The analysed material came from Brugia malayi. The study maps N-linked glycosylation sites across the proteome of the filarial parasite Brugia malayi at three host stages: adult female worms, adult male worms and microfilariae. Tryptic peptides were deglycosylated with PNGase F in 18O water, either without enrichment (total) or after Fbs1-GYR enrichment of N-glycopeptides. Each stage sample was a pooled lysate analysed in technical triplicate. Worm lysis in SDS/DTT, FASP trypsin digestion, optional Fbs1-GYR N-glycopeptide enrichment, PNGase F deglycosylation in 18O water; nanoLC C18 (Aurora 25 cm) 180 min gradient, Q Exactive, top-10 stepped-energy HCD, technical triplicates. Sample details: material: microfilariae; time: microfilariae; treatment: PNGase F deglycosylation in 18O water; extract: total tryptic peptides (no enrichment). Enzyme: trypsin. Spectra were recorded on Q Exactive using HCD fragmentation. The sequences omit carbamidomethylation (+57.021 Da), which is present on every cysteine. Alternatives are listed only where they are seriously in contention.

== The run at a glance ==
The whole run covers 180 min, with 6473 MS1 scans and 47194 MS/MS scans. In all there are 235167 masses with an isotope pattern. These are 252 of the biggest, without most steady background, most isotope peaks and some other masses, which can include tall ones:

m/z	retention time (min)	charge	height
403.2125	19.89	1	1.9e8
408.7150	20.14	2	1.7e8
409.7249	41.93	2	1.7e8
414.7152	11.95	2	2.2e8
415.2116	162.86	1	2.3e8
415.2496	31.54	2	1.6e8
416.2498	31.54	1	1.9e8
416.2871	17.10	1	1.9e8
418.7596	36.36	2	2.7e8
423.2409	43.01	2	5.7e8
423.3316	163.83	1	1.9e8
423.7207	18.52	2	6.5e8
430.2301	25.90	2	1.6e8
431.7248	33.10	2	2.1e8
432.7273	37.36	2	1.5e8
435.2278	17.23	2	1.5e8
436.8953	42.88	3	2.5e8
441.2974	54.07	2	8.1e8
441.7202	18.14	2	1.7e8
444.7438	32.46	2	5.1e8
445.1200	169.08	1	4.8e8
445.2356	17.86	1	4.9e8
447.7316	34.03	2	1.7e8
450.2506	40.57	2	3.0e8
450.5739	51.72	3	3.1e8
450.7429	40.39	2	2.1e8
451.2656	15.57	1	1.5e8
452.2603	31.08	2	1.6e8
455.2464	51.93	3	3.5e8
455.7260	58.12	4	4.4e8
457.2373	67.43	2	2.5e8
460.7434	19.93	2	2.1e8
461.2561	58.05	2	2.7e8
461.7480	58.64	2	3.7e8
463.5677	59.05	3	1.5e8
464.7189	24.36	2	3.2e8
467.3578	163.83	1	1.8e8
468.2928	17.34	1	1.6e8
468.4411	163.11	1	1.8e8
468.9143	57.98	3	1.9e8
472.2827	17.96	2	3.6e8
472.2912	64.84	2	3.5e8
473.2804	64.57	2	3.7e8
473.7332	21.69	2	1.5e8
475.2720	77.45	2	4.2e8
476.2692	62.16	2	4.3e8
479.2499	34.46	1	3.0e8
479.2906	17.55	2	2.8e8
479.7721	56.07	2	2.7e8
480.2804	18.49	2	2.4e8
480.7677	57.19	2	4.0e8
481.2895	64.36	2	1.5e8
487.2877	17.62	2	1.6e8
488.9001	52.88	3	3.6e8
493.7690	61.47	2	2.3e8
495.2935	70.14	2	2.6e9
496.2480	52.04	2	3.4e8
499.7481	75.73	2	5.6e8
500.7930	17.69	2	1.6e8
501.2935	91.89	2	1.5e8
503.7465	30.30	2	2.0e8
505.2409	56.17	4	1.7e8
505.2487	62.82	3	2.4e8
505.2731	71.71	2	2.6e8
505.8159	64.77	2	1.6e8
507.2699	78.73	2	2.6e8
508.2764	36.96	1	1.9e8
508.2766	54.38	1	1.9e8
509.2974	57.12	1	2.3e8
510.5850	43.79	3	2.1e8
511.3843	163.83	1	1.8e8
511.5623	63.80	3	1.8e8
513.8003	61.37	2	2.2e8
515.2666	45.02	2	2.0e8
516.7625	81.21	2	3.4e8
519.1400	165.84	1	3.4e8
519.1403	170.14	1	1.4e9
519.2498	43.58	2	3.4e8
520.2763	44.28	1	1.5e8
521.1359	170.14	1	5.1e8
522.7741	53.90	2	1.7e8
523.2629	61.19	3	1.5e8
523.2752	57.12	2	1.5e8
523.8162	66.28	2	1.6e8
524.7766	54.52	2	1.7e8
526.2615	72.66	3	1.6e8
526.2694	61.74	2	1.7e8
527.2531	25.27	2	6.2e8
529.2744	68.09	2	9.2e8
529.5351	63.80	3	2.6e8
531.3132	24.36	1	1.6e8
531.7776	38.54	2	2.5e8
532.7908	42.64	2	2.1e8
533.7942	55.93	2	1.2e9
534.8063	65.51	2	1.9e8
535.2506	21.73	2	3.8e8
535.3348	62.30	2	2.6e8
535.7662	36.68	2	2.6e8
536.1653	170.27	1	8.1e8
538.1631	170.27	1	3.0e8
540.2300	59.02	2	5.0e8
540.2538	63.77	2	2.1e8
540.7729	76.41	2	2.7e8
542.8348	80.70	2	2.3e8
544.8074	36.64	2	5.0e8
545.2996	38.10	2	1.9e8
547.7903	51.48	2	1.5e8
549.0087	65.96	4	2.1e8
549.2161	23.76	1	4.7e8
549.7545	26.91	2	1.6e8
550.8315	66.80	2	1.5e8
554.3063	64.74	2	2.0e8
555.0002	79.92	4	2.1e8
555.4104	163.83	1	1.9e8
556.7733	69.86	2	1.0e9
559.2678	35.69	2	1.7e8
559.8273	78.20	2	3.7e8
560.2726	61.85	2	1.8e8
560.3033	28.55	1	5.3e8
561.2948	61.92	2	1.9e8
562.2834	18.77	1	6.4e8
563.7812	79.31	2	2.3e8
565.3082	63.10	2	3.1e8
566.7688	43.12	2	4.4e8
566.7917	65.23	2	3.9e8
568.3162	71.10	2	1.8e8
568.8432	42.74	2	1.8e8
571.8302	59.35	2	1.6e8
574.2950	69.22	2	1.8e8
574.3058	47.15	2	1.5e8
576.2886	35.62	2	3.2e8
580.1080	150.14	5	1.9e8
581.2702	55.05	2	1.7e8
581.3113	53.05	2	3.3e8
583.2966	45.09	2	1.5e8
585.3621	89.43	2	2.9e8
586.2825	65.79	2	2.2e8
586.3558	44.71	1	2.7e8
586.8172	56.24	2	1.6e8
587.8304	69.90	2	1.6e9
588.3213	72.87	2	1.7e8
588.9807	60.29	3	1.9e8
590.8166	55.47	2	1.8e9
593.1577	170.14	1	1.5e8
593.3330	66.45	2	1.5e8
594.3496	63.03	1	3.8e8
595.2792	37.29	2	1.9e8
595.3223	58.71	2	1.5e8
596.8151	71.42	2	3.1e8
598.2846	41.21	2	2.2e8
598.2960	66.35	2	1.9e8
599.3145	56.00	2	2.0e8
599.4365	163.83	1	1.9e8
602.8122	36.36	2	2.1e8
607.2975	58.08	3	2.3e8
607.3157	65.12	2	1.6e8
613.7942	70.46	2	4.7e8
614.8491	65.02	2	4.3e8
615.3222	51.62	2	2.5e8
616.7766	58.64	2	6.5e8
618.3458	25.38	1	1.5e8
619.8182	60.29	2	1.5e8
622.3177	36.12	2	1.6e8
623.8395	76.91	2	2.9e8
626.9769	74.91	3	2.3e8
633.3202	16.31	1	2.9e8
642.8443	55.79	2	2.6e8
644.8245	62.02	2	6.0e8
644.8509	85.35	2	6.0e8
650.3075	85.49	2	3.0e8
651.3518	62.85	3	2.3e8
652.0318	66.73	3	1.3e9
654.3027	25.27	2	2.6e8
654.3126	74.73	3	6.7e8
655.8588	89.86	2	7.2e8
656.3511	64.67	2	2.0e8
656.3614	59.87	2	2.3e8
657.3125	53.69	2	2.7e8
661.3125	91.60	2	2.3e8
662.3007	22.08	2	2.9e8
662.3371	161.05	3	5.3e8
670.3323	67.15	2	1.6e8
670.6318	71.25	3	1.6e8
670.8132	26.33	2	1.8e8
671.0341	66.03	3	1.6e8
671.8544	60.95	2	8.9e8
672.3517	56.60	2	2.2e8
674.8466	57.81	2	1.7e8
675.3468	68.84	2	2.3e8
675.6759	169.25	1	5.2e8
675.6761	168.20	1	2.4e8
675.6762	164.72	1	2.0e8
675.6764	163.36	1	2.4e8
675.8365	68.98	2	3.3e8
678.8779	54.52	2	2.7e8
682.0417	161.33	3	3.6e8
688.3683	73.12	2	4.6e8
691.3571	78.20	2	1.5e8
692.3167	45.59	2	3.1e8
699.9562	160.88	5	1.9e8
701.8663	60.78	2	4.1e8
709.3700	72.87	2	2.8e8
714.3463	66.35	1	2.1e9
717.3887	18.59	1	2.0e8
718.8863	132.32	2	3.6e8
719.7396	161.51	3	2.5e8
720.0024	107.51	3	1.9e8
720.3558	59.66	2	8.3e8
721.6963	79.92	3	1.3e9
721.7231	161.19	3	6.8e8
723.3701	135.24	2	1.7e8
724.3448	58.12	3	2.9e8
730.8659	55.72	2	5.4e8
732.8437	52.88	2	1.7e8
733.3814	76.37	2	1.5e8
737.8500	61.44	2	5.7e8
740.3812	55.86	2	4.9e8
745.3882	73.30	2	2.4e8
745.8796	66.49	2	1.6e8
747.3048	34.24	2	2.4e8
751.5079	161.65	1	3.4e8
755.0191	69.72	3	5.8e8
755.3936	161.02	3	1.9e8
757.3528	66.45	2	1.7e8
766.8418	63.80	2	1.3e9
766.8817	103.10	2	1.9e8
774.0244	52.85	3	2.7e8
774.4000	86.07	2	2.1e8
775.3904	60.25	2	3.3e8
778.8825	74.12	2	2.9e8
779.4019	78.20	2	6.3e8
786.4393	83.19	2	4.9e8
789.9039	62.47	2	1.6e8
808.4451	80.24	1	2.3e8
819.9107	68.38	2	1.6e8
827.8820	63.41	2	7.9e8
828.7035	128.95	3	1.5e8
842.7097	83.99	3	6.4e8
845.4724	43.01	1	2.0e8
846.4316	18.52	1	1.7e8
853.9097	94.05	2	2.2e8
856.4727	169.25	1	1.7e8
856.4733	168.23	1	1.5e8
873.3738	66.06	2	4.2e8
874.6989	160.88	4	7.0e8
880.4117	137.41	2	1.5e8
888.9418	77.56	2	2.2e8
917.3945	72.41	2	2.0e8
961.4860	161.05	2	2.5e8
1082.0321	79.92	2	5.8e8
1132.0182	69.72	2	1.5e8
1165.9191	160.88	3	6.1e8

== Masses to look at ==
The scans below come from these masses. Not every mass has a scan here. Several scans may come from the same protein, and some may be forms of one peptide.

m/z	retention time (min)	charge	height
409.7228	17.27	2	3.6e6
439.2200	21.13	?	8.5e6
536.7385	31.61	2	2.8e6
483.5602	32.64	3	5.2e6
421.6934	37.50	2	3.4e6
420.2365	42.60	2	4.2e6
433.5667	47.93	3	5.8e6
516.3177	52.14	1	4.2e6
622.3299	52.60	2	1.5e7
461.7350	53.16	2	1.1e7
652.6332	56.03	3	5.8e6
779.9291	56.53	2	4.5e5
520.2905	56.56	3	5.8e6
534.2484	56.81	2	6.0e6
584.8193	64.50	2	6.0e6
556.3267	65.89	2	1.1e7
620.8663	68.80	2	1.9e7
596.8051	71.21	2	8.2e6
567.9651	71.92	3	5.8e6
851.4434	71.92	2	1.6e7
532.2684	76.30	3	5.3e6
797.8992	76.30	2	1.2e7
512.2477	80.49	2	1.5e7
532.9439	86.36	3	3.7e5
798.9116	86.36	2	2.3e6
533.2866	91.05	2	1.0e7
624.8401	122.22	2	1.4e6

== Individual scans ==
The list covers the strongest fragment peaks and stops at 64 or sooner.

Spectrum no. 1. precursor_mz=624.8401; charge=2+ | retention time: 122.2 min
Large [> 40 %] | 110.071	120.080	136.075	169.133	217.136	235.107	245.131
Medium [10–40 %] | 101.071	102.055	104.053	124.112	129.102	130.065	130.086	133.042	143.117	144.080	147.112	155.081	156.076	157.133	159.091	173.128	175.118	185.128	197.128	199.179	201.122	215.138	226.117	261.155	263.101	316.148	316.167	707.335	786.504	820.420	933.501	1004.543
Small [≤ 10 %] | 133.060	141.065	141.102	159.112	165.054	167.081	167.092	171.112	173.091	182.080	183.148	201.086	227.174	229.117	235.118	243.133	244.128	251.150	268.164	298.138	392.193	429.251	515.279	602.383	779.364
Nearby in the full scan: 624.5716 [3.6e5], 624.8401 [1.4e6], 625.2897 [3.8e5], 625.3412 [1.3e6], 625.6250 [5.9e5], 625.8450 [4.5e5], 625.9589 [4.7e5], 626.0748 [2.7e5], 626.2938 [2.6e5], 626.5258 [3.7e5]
Candidate: LMAILSDIMNK (confident, 99%)
Protein: RNA helicase (bma-ddx-17.2, A0A0K0IYN0)
Fragment assignments: {"104.053": "M immonium", "129.102": "y1-H2O", "130.086": "y1-NH3", "147.112": "y1", "217.136": "a2", "244.128": "y2-NH3", "245.131": "b2", "261.155": "y2", "298.138": "internal LSD-H2O", "316.148": "internal LSD", "316.167": "b3", "392.193": "y3", "429.251": "b4", "707.335": "y6", "820.420": "y7", "933.501": "y8", "1004.543": "y9"}

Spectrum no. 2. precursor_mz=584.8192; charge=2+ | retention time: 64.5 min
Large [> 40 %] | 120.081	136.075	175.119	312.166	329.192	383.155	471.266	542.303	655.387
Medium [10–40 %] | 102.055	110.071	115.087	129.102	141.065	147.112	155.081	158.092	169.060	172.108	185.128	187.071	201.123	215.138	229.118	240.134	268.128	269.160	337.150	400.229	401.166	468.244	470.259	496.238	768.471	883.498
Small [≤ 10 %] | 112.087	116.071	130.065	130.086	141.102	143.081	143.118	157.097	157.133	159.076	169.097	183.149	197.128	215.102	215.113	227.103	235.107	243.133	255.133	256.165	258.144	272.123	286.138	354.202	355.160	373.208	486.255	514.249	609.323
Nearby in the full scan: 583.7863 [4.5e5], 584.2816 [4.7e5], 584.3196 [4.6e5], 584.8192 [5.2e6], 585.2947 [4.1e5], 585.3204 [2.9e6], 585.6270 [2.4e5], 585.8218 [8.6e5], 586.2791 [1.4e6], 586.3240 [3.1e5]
Candidate: EGVDILAAAPGR (confident, 99%)
Protein: a variant or close relative of RNA helicase (bma-ddx-17.2, A0A0K0IYN0)
Fragment assignments: {"102.055": "a1", "112.087": "R-NH3 immonium", "115.087": "internal AA-CO", "129.102": "internal GV-CO", "141.102": "internal AP-CO", "143.081": "internal AA", "155.081": "internal PG", "157.097": "internal GV", "157.133": "internal LA-CO", "158.092": "y1-NH3", "159.076": "a2", "169.060": "b2-H2O", "169.097": "internal AP", "175.119": "y1", "185.128": "internal LA", "187.071": "b2", "201.123": "internal DI-CO", "215.102": "internal VD", "215.113": "y2-NH3", "229.118": "internal DI", "240.134": "internal AAP", "256.165": "internal LAA", "258.144": "a3", "268.128": "b3-H2O", "272.123": "internal GVD", "286.138": "b3", "312.166": "y3-NH3", "329.192": "y3", "383.155": "b4-H2O", "400.229": "y4", "401.166": "b4", "471.266": "y5", "486.255": "a5", "496.238": "b5-H2O", "514.249": "b5", "542.303": "y6", "609.323": "b6-H2O", "655.387": "y7", "768.471": "y8", "883.498": "y9"}

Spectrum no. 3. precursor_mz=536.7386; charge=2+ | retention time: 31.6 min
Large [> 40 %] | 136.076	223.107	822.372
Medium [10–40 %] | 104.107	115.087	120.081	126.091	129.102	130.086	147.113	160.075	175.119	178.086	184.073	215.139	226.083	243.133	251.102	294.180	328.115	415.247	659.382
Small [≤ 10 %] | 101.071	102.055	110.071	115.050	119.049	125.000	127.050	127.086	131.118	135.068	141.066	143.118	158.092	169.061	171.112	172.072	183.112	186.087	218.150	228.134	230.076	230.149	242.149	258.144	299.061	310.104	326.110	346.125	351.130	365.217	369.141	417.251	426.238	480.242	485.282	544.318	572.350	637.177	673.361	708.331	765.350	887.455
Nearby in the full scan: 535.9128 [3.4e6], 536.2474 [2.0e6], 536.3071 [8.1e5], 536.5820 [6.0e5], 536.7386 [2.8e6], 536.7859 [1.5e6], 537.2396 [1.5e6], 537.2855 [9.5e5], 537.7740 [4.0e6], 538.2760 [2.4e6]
Candidate: SYGGGGNDFAK (confident, 99%)
Protein: RNA helicase (bma-ddx-17.2, A0A0K0IYN0)
Fragment assignments: {"115.050": "internal GG", "120.081": "F immonium", "129.102": "y1-H2O", "130.086": "y1-NH3", "136.076": "Y immonium", "147.113": "y1", "172.072": "internal GN", "218.150": "y2", "223.107": "a2", "230.076": "internal ND", "251.102": "b2", "365.217": "y3", "480.242": "y4", "708.331": "y7", "765.350": "y8", "822.372": "y9"}

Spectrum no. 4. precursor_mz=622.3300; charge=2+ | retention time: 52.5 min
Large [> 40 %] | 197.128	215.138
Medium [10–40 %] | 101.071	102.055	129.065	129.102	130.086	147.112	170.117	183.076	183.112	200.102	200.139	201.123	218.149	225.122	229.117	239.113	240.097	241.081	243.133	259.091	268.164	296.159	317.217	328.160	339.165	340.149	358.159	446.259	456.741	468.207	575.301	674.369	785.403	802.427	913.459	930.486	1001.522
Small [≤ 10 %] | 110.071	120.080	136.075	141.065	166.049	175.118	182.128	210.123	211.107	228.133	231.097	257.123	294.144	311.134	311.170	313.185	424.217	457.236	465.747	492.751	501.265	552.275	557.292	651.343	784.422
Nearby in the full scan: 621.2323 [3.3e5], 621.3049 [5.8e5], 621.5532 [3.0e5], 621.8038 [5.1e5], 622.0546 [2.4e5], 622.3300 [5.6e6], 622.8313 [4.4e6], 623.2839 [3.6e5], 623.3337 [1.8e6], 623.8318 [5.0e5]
Candidate: ELAQQVEEVAK (confident, 99%)
Protein: RNA helicase (bma-ddx-17.2, A0A0K0IYN0)
Fragment assignments: {"101.071": "Q immonium", "102.055": "a1", "129.102": "y1-H2O", "130.086": "y1-NH3", "147.112": "y1", "200.102": "internal AQ", "200.139": "y2-H2O", "201.123": "y2-NH3", "211.107": "internal VE-H2O", "215.138": "a2", "218.149": "y2", "225.122": "b2-H2O", "228.133": "internal QV", "229.117": "internal VE", "231.097": "internal EE-CO", "241.081": "internal EE-H2O", "243.133": "b2", "257.123": "internal QQ", "259.091": "internal EE", "296.159": "b3-H2O", "313.185": "internal LAQ", "317.217": "y3", "328.160": "internal AQQ", "340.149": "internal VEE-H2O", "358.159": "internal VEE", "424.217": "b4-H2O", "446.259": "y4", "456.741": "y8-H2O++", "457.236": "y8-NH3++", "465.747": "y8++", "492.751": "y9-NH3++", "501.265": "y9++", "552.275": "b5-H2O", "557.292": "y5-H2O", "575.301": "y5", "651.343": "b6-H2O", "674.369": "y6", "784.422": "y7-H2O", "785.403": "y7-NH3", "802.427": "y7", "913.459": "y8-NH3", "930.486": "y8", "1001.522": "y9"}

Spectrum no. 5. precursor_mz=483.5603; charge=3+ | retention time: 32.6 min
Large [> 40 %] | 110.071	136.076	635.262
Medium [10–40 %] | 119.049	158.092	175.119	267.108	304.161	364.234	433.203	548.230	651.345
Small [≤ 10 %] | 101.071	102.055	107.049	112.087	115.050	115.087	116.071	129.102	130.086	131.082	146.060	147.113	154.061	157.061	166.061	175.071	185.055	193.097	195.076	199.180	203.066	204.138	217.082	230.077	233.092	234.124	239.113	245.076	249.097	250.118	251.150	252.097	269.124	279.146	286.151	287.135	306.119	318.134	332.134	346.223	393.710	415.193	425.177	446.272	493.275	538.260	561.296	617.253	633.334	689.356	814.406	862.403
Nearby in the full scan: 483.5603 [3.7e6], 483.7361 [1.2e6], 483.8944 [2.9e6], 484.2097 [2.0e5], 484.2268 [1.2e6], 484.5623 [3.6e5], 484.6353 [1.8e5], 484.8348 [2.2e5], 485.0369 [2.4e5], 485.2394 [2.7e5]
Candidate: IIHETGYSDEER (confident, 98%)
Protein: BMA-GPA-16 (Bma-gpa-16, A0A0K0JJN7)
Fragment assignments: {"102.055": "E immonium", "110.071": "H immonium", "112.087": "R-NH3 immonium", "136.076": "Y immonium", "158.092": "y1-NH3", "175.071": "internal SD-CO", "175.119": "y1", "185.055": "internal SD-H2O", "199.180": "a2", "203.066": "internal SD", "217.082": "internal DE-CO", "239.113": "internal HE-CO", "245.076": "internal DE", "249.097": "internal HE-H2O", "251.150": "internal IH", "267.108": "internal HE", "286.151": "y2-H2O", "287.135": "y2-NH3", "304.161": "y2", "318.134": "y5++", "346.223": "b3-H2O", "364.234": "b3", "415.193": "y3-H2O", "425.177": "internal HETG", "433.203": "y3", "493.275": "b4", "548.230": "y4", "617.253": "y5-H2O", "633.334": "b6-H2O", "635.262": "y5", "651.345": "b6", "814.406": "b7"}

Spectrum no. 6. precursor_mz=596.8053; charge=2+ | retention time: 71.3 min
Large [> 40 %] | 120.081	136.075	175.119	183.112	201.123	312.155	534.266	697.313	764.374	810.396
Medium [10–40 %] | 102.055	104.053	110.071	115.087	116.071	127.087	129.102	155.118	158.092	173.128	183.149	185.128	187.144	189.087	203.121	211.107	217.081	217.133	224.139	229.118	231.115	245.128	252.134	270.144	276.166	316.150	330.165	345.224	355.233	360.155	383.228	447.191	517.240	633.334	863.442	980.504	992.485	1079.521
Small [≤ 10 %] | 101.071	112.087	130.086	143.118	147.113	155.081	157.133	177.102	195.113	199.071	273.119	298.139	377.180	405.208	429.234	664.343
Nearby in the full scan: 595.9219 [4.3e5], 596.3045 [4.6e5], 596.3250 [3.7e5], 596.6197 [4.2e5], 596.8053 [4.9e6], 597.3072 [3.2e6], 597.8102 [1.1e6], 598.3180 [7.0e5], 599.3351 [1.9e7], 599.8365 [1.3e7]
Candidate: ISEVMVPFDR (confident, 99%)
Protein: Inosine-5'-monophosphate dehydrogenase (Bm5924, A0A1I9FZY8)
Fragment assignments: {"102.055": "E immonium", "104.053": "M immonium", "112.087": "R-NH3 immonium", "120.081": "F immonium", "158.092": "y1-NH3", "173.128": "a2", "175.119": "y1", "183.112": "b2-H2O", "189.087": "internal SE-CO", "199.071": "internal SE-H2O", "201.123": "b2", "203.121": "internal VM-CO", "211.107": "internal EV-H2O", "217.081": "internal SE", "217.133": "internal PF-CO", "229.118": "internal EV", "231.115": "internal VM", "245.128": "internal PF", "273.119": "y2-NH3", "298.139": "internal SEV-H2O", "312.155": "b3-H2O", "316.150": "internal SEV", "330.165": "b3", "360.155": "internal EVM", "429.234": "b4", "447.191": "internal SEVM", "517.240": "y4-NH3", "534.266": "y4", "633.334": "y5", "764.374": "y6", "863.442": "y7", "992.485": "y8", "1079.521": "y9"}

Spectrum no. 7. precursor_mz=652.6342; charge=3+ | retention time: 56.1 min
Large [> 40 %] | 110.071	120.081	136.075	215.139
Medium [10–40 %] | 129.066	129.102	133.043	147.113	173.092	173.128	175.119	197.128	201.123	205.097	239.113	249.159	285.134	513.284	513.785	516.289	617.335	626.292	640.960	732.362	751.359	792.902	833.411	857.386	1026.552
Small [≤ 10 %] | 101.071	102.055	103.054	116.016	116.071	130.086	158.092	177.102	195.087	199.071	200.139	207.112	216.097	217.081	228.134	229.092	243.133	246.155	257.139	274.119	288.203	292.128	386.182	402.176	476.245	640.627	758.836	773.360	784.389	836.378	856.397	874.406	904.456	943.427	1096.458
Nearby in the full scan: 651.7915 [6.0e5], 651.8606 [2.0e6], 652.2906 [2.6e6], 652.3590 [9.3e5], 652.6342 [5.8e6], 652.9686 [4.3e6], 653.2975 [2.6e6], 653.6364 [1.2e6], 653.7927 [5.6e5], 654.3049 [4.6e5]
Candidate: EIYTHFTCATDTNNIR (confident, 99%)
Protein: BMA-GPA-16 (Bma-gpa-16, A0A0K0JJN7)
Fragment assignments: {"102.055": "a1", "110.071": "H immonium", "120.081": "F immonium", "133.043": "C(cam) immonium", "136.075": "Y immonium", "158.092": "y1-NH3", "173.092": "internal AT", "175.119": "y1", "199.071": "internal TD-H2O", "200.139": "internal NI-CO", "215.139": "a2", "216.097": "internal TN", "217.081": "internal TD", "228.134": "internal NI", "229.092": "internal NN", "239.113": "internal TH", "243.133": "b2", "257.139": "internal HF-CO", "285.134": "internal HF", "288.203": "y2", "386.182": "internal THF", "402.176": "internal YTH", "516.289": "y4", "617.335": "y5", "626.292": "b5-H2O", "732.362": "y6", "773.360": "b6-H2O", "833.411": "y7", "857.386": "y14++", "874.406": "b7-H2O"}

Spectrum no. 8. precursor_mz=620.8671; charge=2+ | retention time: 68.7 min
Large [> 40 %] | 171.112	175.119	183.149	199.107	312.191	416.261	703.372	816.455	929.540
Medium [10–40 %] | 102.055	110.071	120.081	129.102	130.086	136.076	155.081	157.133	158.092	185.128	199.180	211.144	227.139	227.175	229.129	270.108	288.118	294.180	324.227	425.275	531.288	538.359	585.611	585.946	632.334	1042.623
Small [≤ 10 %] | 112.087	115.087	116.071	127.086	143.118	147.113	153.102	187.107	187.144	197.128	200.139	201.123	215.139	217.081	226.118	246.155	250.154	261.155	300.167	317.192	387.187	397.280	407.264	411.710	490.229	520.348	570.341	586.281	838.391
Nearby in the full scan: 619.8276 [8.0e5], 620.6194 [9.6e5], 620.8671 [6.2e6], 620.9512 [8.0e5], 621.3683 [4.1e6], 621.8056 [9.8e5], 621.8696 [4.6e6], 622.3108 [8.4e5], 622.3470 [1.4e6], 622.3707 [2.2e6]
Candidate: TPILLATDVAAR (confident, 99%)
Protein: RNA helicase (bma-ddx-17.2, A0A0K0IYN0)
Fragment assignments: {"112.087": "R-NH3 immonium", "157.133": "internal LA-CO", "158.092": "y1-NH3", "171.112": "a2", "175.119": "y1", "183.149": "internal PI-CO", "185.128": "internal LA", "199.107": "b2", "199.180": "internal IL-CO", "211.144": "internal PI", "217.081": "internal TD", "227.175": "internal IL", "229.129": "y2-NH3", "246.155": "y2", "270.108": "internal ATD-H2O", "288.118": "internal ATD", "294.180": "b3-H2O", "300.167": "y3-NH3", "312.191": "b3", "317.192": "y3", "324.227": "internal PIL", "387.187": "internal ATDV", "397.280": "a4", "407.264": "b4-H2O", "416.261": "y4", "425.275": "b4", "520.348": "b5-H2O", "531.288": "y5", "538.359": "b5", "570.341": "y11++", "632.334": "y6", "703.372": "y7", "816.455": "y8", "929.540": "y9", "1042.623": "y10"}

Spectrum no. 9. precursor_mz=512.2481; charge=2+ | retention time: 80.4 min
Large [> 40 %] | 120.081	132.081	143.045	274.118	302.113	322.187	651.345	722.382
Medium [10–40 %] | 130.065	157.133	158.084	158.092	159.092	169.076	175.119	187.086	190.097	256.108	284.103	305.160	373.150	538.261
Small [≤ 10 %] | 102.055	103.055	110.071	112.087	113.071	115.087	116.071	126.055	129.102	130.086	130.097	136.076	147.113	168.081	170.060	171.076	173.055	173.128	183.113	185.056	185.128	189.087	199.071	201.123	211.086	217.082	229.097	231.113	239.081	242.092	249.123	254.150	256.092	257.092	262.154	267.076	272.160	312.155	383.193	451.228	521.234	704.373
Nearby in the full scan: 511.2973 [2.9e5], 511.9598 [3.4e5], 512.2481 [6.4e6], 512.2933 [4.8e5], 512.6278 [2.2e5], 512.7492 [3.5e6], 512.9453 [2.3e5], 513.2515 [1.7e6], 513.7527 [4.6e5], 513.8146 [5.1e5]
Candidate: DWALSEFR (confident, 99%)
Protein: RNA helicase (bma-ddx-17.2, A0A0K0IYN0)
Fragment assignments: {"102.055": "E immonium", "112.087": "R-NH3 immonium", "120.081": "F immonium", "157.133": "internal AL-CO", "158.092": "y1-NH3", "159.092": "W immonium", "173.128": "internal LS-CO", "175.119": "y1", "183.113": "internal LS-H2O", "185.128": "internal AL", "189.087": "internal SE-CO", "199.071": "internal SE-H2O", "201.123": "internal LS", "217.082": "internal SE", "254.150": "internal ALS-H2O", "272.160": "internal ALS", "274.118": "a2", "284.103": "b2-H2O", "302.113": "b2", "305.160": "y2-NH3", "322.187": "y2", "373.150": "b3", "451.228": "y3", "521.234": "y4-NH3", "538.261": "y4", "651.345": "y5", "704.373": "y6-H2O", "722.382": "y6"}

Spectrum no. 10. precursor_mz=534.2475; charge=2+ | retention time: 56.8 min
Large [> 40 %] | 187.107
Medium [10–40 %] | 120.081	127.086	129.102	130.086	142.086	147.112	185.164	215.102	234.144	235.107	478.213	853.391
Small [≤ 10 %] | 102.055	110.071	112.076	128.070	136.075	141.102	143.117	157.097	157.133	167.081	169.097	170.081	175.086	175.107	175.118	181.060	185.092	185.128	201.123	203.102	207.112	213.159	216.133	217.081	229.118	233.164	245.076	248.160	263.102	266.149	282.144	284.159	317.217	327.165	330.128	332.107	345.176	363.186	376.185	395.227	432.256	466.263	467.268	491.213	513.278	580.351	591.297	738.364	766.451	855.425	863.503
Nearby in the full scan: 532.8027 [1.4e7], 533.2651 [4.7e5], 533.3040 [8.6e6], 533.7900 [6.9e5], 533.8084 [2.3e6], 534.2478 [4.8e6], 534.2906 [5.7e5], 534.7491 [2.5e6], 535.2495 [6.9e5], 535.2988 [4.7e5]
Candidate: DVDFIDESK (confident, 99%)
Protein: Inosine-5'-monophosphate dehydrogenase (Bm5924, A0A1I9FZY8)
Fragment assignments: {"102.055": "E immonium", "120.081": "F immonium", "129.102": "y1-H2O", "130.086": "y1-NH3", "147.112": "y1", "187.107": "a2", "201.123": "internal ID-CO", "215.102": "b2", "216.133": "y2-H2O", "217.081": "internal ES", "229.118": "internal ID", "234.144": "y2", "235.107": "internal DF-CO", "245.076": "internal DE", "263.102": "internal DF", "330.128": "b3", "332.107": "internal DES", "345.176": "y3-H2O", "363.186": "y3", "376.185": "internal DFI", "478.213": "y4", "491.213": "internal DFID", "591.297": "y5", "738.364": "y6", "853.391": "y7"}

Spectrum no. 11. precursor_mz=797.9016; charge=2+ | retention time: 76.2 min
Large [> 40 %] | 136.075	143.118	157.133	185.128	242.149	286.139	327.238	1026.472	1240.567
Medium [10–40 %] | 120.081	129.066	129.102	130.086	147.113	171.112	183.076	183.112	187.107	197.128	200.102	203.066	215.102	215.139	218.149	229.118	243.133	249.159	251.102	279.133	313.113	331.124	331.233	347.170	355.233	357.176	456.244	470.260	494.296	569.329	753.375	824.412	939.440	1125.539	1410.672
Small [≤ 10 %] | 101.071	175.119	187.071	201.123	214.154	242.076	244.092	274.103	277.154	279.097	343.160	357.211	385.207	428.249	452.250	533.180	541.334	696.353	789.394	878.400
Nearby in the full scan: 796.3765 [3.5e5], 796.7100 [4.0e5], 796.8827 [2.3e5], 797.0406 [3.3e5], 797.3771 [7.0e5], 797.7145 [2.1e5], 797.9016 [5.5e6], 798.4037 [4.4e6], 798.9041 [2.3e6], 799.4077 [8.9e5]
Candidate: LAGIDVSDAGSDYLAK (confident, 99%)
Protein: Bm3748 (Bm3748, A0A0H5S2A7)
Fragment assignments: {"101.071": "internal AG-CO", "129.066": "internal AG", "129.102": "y1-H2O", "130.086": "y1-NH3", "136.075": "Y immonium", "143.118": "internal GI-CO", "147.113": "y1", "157.133": "a2", "171.112": "internal GI", "185.128": "b2", "187.071": "internal DA", "187.107": "internal VS", "201.123": "y2-NH3", "203.066": "internal SD", "214.154": "a3", "215.102": "internal DV", "218.149": "y2", "229.118": "internal ID", "242.149": "b3", "244.092": "internal DAG", "249.159": "internal YL-CO", "251.102": "internal DY-CO", "274.103": "internal SDA", "277.154": "internal YL", "279.097": "internal DY", "286.139": "internal GID", "327.238": "a4", "331.124": "internal SDAG", "331.233": "y3", "355.233": "b4", "357.176": "internal AGID", "385.207": "internal GIDV", "452.250": "b5-H2O", "470.260": "b5", "494.296": "y4", "541.334": "a6", "569.329": "b6", "696.353": "y6", "753.375": "y7", "789.394": "prec-NH3++", "824.412": "y8", "939.440": "y9", "1026.472": "y10", "1125.539": "y11", "1240.567": "y12", "1410.672": "y14"}

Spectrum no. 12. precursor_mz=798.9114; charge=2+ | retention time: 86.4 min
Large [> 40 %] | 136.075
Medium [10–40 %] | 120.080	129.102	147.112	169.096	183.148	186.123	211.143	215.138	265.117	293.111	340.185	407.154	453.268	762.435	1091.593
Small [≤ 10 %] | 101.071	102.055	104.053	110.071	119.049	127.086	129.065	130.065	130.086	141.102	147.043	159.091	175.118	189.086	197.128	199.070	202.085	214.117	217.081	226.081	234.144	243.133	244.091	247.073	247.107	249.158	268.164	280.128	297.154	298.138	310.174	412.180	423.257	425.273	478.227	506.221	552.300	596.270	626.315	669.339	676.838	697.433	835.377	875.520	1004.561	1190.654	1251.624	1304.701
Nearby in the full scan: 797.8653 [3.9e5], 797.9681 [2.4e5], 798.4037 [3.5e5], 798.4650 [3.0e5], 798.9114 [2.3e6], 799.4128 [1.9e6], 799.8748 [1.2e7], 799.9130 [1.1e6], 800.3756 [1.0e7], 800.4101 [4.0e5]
Candidate: YENVSEIPLEIYK (confident, 99%)
Protein: Bm3748 (Bm3748, A0A0H5S2A7)
Fragment assignments: {"102.055": "E immonium", "129.102": "y1-H2O", "130.086": "y1-NH3", "136.075": "Y immonium", "147.112": "y1", "183.148": "internal IP-CO", "186.123": "internal NV-CO", "189.086": "internal SE-CO", "199.070": "internal SE-H2O", "211.143": "internal IP", "214.117": "internal NV", "215.138": "internal EI-CO", "217.081": "internal SE", "226.081": "internal EN-H2O", "243.133": "internal EI", "244.091": "internal EN", "265.117": "a2", "293.111": "b2", "310.174": "y2", "340.185": "internal EIP", "407.154": "b3", "423.257": "y3", "453.268": "internal EIPL", "478.227": "a4", "506.221": "b4", "552.300": "y4", "762.435": "y6", "835.377": "b7", "875.520": "y7", "1004.561": "y8", "1091.593": "y9", "1190.654": "y10", "1304.701": "y11"}

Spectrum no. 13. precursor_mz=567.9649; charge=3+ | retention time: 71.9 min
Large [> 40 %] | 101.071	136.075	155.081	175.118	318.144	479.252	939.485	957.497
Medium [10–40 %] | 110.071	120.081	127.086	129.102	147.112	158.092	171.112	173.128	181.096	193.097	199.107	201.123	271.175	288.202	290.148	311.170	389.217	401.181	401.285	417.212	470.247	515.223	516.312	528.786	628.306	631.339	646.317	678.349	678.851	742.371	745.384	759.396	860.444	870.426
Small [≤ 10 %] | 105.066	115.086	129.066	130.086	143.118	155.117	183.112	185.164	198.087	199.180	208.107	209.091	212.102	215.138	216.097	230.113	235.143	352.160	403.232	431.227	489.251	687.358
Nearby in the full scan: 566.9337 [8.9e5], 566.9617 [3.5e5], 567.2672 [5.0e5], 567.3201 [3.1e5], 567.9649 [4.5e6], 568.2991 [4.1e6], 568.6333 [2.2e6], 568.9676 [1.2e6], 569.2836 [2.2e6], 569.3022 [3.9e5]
Candidate: ISQPGYVPTQDDILR (confident, 99%)
Protein: BMA-GPA-16 (Bma-gpa-16, A0A0K0JJN7)
Fragment assignments: {"101.071": "Q immonium", "127.086": "internal PG-CO", "136.075": "Y immonium", "155.081": "internal PG", "158.092": "y1-NH3", "171.112": "internal PT-CO", "173.128": "a2", "175.118": "y1", "181.096": "internal PT-H2O", "183.112": "b2-H2O", "198.087": "internal SQ-H2O", "199.107": "internal PT", "201.123": "b2", "212.102": "internal TQ-H2O", "216.097": "internal SQ", "230.113": "internal TQ", "271.175": "y2-NH3", "288.202": "y2", "311.170": "b3-H2O", "318.144": "internal PGY", "401.285": "y3", "417.212": "internal PGYV", "470.247": "y8-H2O++", "479.252": "y8++", "516.312": "y4", "528.786": "y9++", "628.306": "b6-H2O", "631.339": "y5", "646.317": "b6", "678.349": "y12-H2O++", "678.851": "y12-H2O++ iso1", "687.358": "y12++", "742.371": "y6-NH3", "745.384": "b7", "759.396": "y6", "860.444": "y7", "939.485": "y8-H2O", "957.497": "y8"}

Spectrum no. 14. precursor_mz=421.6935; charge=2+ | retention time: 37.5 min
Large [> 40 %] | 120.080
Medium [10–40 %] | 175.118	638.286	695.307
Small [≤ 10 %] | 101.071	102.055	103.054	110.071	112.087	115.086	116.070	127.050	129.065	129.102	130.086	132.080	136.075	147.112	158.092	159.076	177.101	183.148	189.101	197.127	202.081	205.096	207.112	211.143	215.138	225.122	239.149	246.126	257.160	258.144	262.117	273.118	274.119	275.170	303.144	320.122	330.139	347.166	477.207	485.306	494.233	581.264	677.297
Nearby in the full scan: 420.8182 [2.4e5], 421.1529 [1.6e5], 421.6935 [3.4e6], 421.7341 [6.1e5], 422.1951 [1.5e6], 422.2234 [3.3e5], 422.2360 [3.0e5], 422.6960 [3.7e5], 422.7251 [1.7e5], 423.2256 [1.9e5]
Candidate: FGGSFGDR (confident, 99%)
Protein: RNA helicase (bma-ddx-17.2, A0A0K0IYN0)
Fragment assignments: {"112.087": "R-NH3 immonium", "120.080": "F immonium", "158.092": "y1-NH3", "175.118": "y1", "177.101": "a2", "202.081": "internal GGS", "205.096": "b2", "262.117": "b3", "273.118": "y2-NH3", "320.122": "internal FGD", "330.139": "y3-NH3", "347.166": "y3", "477.207": "y4-NH3", "494.233": "y4", "581.264": "y5", "638.286": "y6", "677.297": "y7-H2O", "695.307": "y7"}

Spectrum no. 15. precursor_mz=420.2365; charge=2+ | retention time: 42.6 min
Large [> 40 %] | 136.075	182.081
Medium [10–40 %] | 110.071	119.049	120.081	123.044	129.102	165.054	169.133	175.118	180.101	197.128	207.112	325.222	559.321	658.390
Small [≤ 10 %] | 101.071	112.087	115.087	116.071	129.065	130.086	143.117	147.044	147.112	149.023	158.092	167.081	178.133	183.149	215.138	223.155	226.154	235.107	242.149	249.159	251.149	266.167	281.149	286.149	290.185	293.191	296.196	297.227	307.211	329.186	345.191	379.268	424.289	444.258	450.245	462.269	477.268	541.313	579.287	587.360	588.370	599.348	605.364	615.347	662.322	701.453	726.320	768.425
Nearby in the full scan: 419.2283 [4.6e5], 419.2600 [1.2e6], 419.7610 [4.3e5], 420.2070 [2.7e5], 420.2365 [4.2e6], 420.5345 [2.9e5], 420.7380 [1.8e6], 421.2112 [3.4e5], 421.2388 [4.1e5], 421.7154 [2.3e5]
Candidate: AYKPVVY (confident, 98%)
Protein: BMA-GPA-16 (Bma-gpa-16, A0A0K0JJN7)
Fragment assignments: {"136.075": "Y immonium", "182.081": "y1", "207.112": "a2", "235.107": "b2", "281.149": "y2", "296.196": "internal PVV", "325.222": "internal KPV", "345.191": "b3-H2O", "424.289": "internal KPVV", "477.268": "y4", "541.313": "b5-H2O", "559.321": "b5", "605.364": "y5", "658.390": "b6", "768.425": "y6"}

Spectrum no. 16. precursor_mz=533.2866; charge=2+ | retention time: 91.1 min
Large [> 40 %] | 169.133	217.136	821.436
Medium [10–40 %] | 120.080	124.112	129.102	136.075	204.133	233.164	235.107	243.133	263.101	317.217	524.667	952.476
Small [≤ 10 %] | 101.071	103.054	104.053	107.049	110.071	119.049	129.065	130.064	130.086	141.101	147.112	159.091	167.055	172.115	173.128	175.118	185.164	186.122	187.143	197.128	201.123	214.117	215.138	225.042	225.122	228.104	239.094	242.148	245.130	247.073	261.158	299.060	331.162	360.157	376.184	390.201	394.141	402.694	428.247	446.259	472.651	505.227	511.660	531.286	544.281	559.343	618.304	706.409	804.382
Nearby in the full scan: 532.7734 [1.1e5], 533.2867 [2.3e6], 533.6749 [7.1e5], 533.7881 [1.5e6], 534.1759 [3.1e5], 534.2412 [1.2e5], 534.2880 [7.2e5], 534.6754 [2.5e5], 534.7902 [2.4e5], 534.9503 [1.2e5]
Candidate: LMDFLEIGK (confident, 99%)
Protein: RNA helicase (bma-ddx-17.2, A0A0K0IYN0)
Fragment assignments: {"104.053": "M immonium", "120.080": "F immonium", "129.102": "y1-H2O", "130.086": "y1-NH3", "147.112": "y1", "186.122": "y2-H2O", "204.133": "y2", "217.136": "a2", "245.130": "b2", "317.217": "y3", "360.157": "b3", "376.184": "internal DFL", "390.201": "internal FLE", "394.141": "internal MDF", "428.247": "y4-H2O", "446.259": "y4", "505.227": "internal DFLE", "559.343": "y5", "706.409": "y6", "821.436": "y7", "952.476": "y8"}

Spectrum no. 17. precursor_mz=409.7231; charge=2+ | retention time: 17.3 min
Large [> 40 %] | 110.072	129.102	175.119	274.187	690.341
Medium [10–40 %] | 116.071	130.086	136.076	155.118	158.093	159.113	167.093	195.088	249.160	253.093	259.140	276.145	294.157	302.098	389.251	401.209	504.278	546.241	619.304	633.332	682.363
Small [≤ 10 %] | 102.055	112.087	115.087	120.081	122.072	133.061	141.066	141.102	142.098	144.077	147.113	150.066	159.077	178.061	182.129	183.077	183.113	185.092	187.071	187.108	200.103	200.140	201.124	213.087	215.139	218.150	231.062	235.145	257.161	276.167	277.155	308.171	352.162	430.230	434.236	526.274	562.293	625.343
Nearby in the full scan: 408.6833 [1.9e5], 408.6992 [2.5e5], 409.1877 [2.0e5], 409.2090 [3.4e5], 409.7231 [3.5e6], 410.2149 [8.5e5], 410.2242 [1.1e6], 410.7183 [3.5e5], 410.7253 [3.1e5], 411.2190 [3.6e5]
Candidate: KADDLTR (confident, 99%)
Protein: RNA helicase (bma-ddx-17.2, A0A0K0IYN0)
Fragment assignments: {"112.087": "R-NH3 immonium", "158.093": "y1-NH3", "175.119": "y1", "182.129": "b2-H2O", "183.113": "b2-NH3", "200.140": "b2", "259.140": "y2-NH3", "276.167": "y2", "302.098": "internal ADD", "389.251": "y3", "401.209": "prec-NH3++", "504.278": "y4", "619.304": "y5", "690.341": "y6"}

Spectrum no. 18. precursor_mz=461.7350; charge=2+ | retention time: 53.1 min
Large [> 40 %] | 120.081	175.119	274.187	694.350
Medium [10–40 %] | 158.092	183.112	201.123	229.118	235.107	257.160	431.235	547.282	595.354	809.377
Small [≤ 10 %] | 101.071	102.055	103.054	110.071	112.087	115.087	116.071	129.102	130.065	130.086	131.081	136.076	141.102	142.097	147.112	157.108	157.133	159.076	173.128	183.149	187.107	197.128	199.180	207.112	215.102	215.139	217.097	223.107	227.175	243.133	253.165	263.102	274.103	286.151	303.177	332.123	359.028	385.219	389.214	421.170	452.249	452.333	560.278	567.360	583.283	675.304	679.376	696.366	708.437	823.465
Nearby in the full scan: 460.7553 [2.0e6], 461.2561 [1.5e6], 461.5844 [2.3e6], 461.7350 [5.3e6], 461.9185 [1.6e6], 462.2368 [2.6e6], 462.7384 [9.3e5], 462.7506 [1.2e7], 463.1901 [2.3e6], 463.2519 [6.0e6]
Candidate: IDFSADVR (fairly confident, 95%)
Protein: BMA-GPA-16 (Bma-gpa-16, A0A0K0JJN7)
Fragment assignments: {"112.087": "R-NH3 immonium", "120.081": "F immonium", "131.081": "internal SA-CO", "157.108": "y1-H2O", "158.092": "y1-NH3", "159.076": "internal SA", "175.119": "y1", "187.107": "internal DV-CO", "201.123": "a2", "207.112": "internal FS-CO", "215.102": "internal DV", "217.097": "internal FS-H2O", "229.118": "b2", "235.107": "internal FS", "257.160": "y2-NH3", "263.102": "internal DF", "274.103": "internal SAD", "274.187": "y2", "389.214": "y3", "421.170": "internal DFSA", "547.282": "y5", "694.350": "y6", "809.377": "y7"}

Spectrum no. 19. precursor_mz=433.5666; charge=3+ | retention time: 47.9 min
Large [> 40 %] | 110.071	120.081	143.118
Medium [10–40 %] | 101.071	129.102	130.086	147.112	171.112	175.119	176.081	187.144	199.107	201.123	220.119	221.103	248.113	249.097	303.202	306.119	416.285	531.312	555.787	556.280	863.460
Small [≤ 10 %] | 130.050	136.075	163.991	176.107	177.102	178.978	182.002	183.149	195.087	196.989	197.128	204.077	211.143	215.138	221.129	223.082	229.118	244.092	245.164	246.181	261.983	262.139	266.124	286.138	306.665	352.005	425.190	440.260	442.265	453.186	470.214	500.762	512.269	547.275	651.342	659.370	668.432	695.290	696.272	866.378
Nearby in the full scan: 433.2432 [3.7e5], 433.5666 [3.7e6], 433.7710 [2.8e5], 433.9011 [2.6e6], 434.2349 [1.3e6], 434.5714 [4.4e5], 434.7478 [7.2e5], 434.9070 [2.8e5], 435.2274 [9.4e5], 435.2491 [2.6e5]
Candidate: GIQHGFQDIGVK (confident, 99%)
Protein: Inosine-5'-monophosphate dehydrogenase (Bm5924, A0A1I9FZY8)
Fragment assignments: {"101.071": "Q immonium", "110.071": "H immonium", "120.081": "F immonium", "129.102": "y1-H2O", "130.086": "y1-NH3", "143.118": "a2", "147.112": "y1", "171.112": "b2", "195.087": "internal HG", "201.123": "internal DI-CO", "229.118": "internal DI", "244.092": "internal QD", "246.181": "y2", "266.124": "internal QH", "286.138": "internal DIG", "303.202": "y3", "416.285": "y4", "470.214": "internal QHGF", "500.762": "y9++", "531.312": "y5", "555.787": "y10-H2O++", "556.280": "y10-NH3++", "659.370": "y6", "863.460": "y8", "866.378": "b8-NH3"}

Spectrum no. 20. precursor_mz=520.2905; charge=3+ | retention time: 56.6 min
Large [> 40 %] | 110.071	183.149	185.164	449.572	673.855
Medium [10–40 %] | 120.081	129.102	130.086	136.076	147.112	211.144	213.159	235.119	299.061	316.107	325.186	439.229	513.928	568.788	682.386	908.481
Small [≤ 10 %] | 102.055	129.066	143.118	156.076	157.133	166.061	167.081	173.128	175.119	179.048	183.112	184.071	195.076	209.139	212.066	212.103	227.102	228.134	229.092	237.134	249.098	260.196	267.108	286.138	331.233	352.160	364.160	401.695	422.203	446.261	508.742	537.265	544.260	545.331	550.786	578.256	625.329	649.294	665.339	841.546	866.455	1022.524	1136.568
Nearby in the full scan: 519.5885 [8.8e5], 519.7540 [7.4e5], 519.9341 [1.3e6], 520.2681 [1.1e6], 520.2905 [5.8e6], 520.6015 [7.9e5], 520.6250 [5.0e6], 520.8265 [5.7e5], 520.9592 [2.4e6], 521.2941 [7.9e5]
Candidate: VIPLNNPEHVDALK (confident, 99%)
Protein: Bm3748 (Bm3748, A0A0H5S2A7)
Fragment assignments: {"102.055": "E immonium", "110.071": "H immonium", "129.102": "y1-H2O", "130.086": "y1-NH3", "147.112": "y1", "183.149": "internal IP-CO", "185.164": "a2", "209.139": "internal HV-CO", "211.144": "internal IP", "212.103": "internal NP", "213.159": "b2", "227.102": "internal PE", "228.134": "internal LN", "229.092": "internal NN", "237.134": "internal HV", "249.098": "internal EH-H2O", "260.196": "y2", "267.108": "internal EH", "286.138": "internal VDA", "325.186": "internal PLN", "331.233": "y3", "352.160": "internal HVD", "364.160": "internal PEH", "439.229": "internal PLNN", "446.261": "y4", "449.572": "y12+++", "545.331": "y5", "568.788": "y10++", "578.256": "internal PEHVD", "625.329": "y11++", "649.294": "internal PEHVDA", "665.339": "y12-NH3++", "673.855": "y12++", "682.386": "y6", "908.481": "y8", "1022.524": "y9", "1136.568": "y10"}

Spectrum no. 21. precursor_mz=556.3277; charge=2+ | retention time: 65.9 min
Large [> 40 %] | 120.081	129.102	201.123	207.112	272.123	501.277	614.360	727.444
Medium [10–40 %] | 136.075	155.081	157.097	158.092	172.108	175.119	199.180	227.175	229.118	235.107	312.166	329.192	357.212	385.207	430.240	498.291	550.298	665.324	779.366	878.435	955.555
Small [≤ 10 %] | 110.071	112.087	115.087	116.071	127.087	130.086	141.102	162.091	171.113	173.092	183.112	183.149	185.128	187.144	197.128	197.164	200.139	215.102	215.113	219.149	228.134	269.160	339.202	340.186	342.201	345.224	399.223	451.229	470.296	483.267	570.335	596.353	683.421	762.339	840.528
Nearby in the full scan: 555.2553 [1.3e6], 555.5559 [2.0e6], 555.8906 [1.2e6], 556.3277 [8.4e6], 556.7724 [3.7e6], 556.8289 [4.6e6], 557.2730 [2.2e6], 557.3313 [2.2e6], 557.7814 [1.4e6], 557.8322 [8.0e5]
Candidate: GVDIIIATPGR (confident, 99%)
Protein: RNA helicase (bma-ddx-17.2, A0A0K0IYN0)
Fragment assignments: {"112.087": "R-NH3 immonium", "127.087": "internal PG-CO", "129.102": "a2", "155.081": "internal PG", "157.097": "b2", "158.092": "y1-NH3", "173.092": "internal AT", "175.119": "y1", "185.128": "internal IA", "199.180": "internal II-CO", "201.123": "internal DI-CO", "215.102": "internal VD", "215.113": "y2-NH3", "227.175": "internal II", "229.118": "internal DI", "272.123": "b3", "312.166": "y3-NH3", "329.192": "y3", "342.201": "internal DII", "357.212": "a4", "385.207": "b4", "430.240": "y4", "470.296": "a5", "483.267": "y5-H2O", "498.291": "b5", "501.277": "y5", "596.353": "y6-H2O", "614.360": "y6", "727.444": "y7", "840.528": "y8", "955.555": "y9"}

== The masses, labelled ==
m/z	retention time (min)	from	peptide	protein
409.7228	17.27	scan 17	KADDLTR	bma-ddx-17.2
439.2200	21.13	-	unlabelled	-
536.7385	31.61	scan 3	SYGGGGNDFAK	bma-ddx-17.2
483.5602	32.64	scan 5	IIHETGYSDEER	Bma-gpa-16
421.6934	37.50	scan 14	FGGSFGDR	bma-ddx-17.2
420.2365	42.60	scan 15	AYKPVVY	Bma-gpa-16
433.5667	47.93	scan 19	GIQHGFQDIGVK	Inosine-5'-monophosphate dehydrogenase (A0A1I9FZY8)
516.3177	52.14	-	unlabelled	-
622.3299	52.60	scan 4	ELAQQVEEVAK	bma-ddx-17.2
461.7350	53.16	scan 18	IDFSADVR	Bma-gpa-16
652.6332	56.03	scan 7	EIYTHFTCATDTNNIR	Bma-gpa-16
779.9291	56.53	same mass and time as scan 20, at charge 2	VIPLNNPEHVDALK	Bm3748 (A0A0H5S2A7)
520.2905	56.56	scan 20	VIPLNNPEHVDALK	Bm3748 (A0A0H5S2A7)
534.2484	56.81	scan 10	DVDFIDESK	Inosine-5'-monophosphate dehydrogenase (A0A1I9FZY8)
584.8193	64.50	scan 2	EGVDILAAAPGR	a variant or close relative of bma-ddx-17.2
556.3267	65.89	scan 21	GVDIIIATPGR	bma-ddx-17.2
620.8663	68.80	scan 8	TPILLATDVAAR	bma-ddx-17.2
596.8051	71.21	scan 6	ISEVMVPFDR	Inosine-5'-monophosphate dehydrogenase (A0A1I9FZY8)
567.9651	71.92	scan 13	ISQPGYVPTQDDILR	Bma-gpa-16
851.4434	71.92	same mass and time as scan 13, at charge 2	ISQPGYVPTQDDILR	Bma-gpa-16
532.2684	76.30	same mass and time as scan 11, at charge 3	LAGIDVSDAGSDYLAK	Bm3748 (A0A0H5S2A7)
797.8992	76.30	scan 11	LAGIDVSDAGSDYLAK	Bm3748 (A0A0H5S2A7)
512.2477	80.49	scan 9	DWALSEFR	bma-ddx-17.2
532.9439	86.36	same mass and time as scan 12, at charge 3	YENVSEIPLEIYK	Bm3748 (A0A0H5S2A7)
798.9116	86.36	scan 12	YENVSEIPLEIYK	Bm3748 (A0A0H5S2A7)
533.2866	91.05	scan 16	LMDFLEIGK	bma-ddx-17.2
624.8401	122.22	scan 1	LMAILSDIMNK	bma-ddx-17.2

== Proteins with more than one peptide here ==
- Scans 1, 2, 3, 4, 8, 9, 14, 16, 17 and 21: 10 peptides of RNA helicase (bma-ddx-17.2, A0A0K0IYN0) or of its close relatives.
- Scans 5, 7, 13, 15 and 18: 5 peptides of BMA-GPA-16 (Bma-gpa-16, A0A0K0JJN7). These scans cover residues 54-65, 67-73, 92-99, 161-175 and 318-333 of its 354 residues.
- Scans 6, 10 and 19: 3 peptides of Inosine-5'-monophosphate dehydrogenase (Bm5924, A0A1I9FZY8). These scans cover residues 159-167, 173-182 and 464-475 of its 515 residues.
- Scans 11, 12 and 20: 3 peptides of Bm3748 (Bm3748, A0A0H5S2A7). These scans cover residues 44-56, 103-118 and 169-182 of its 298 residues.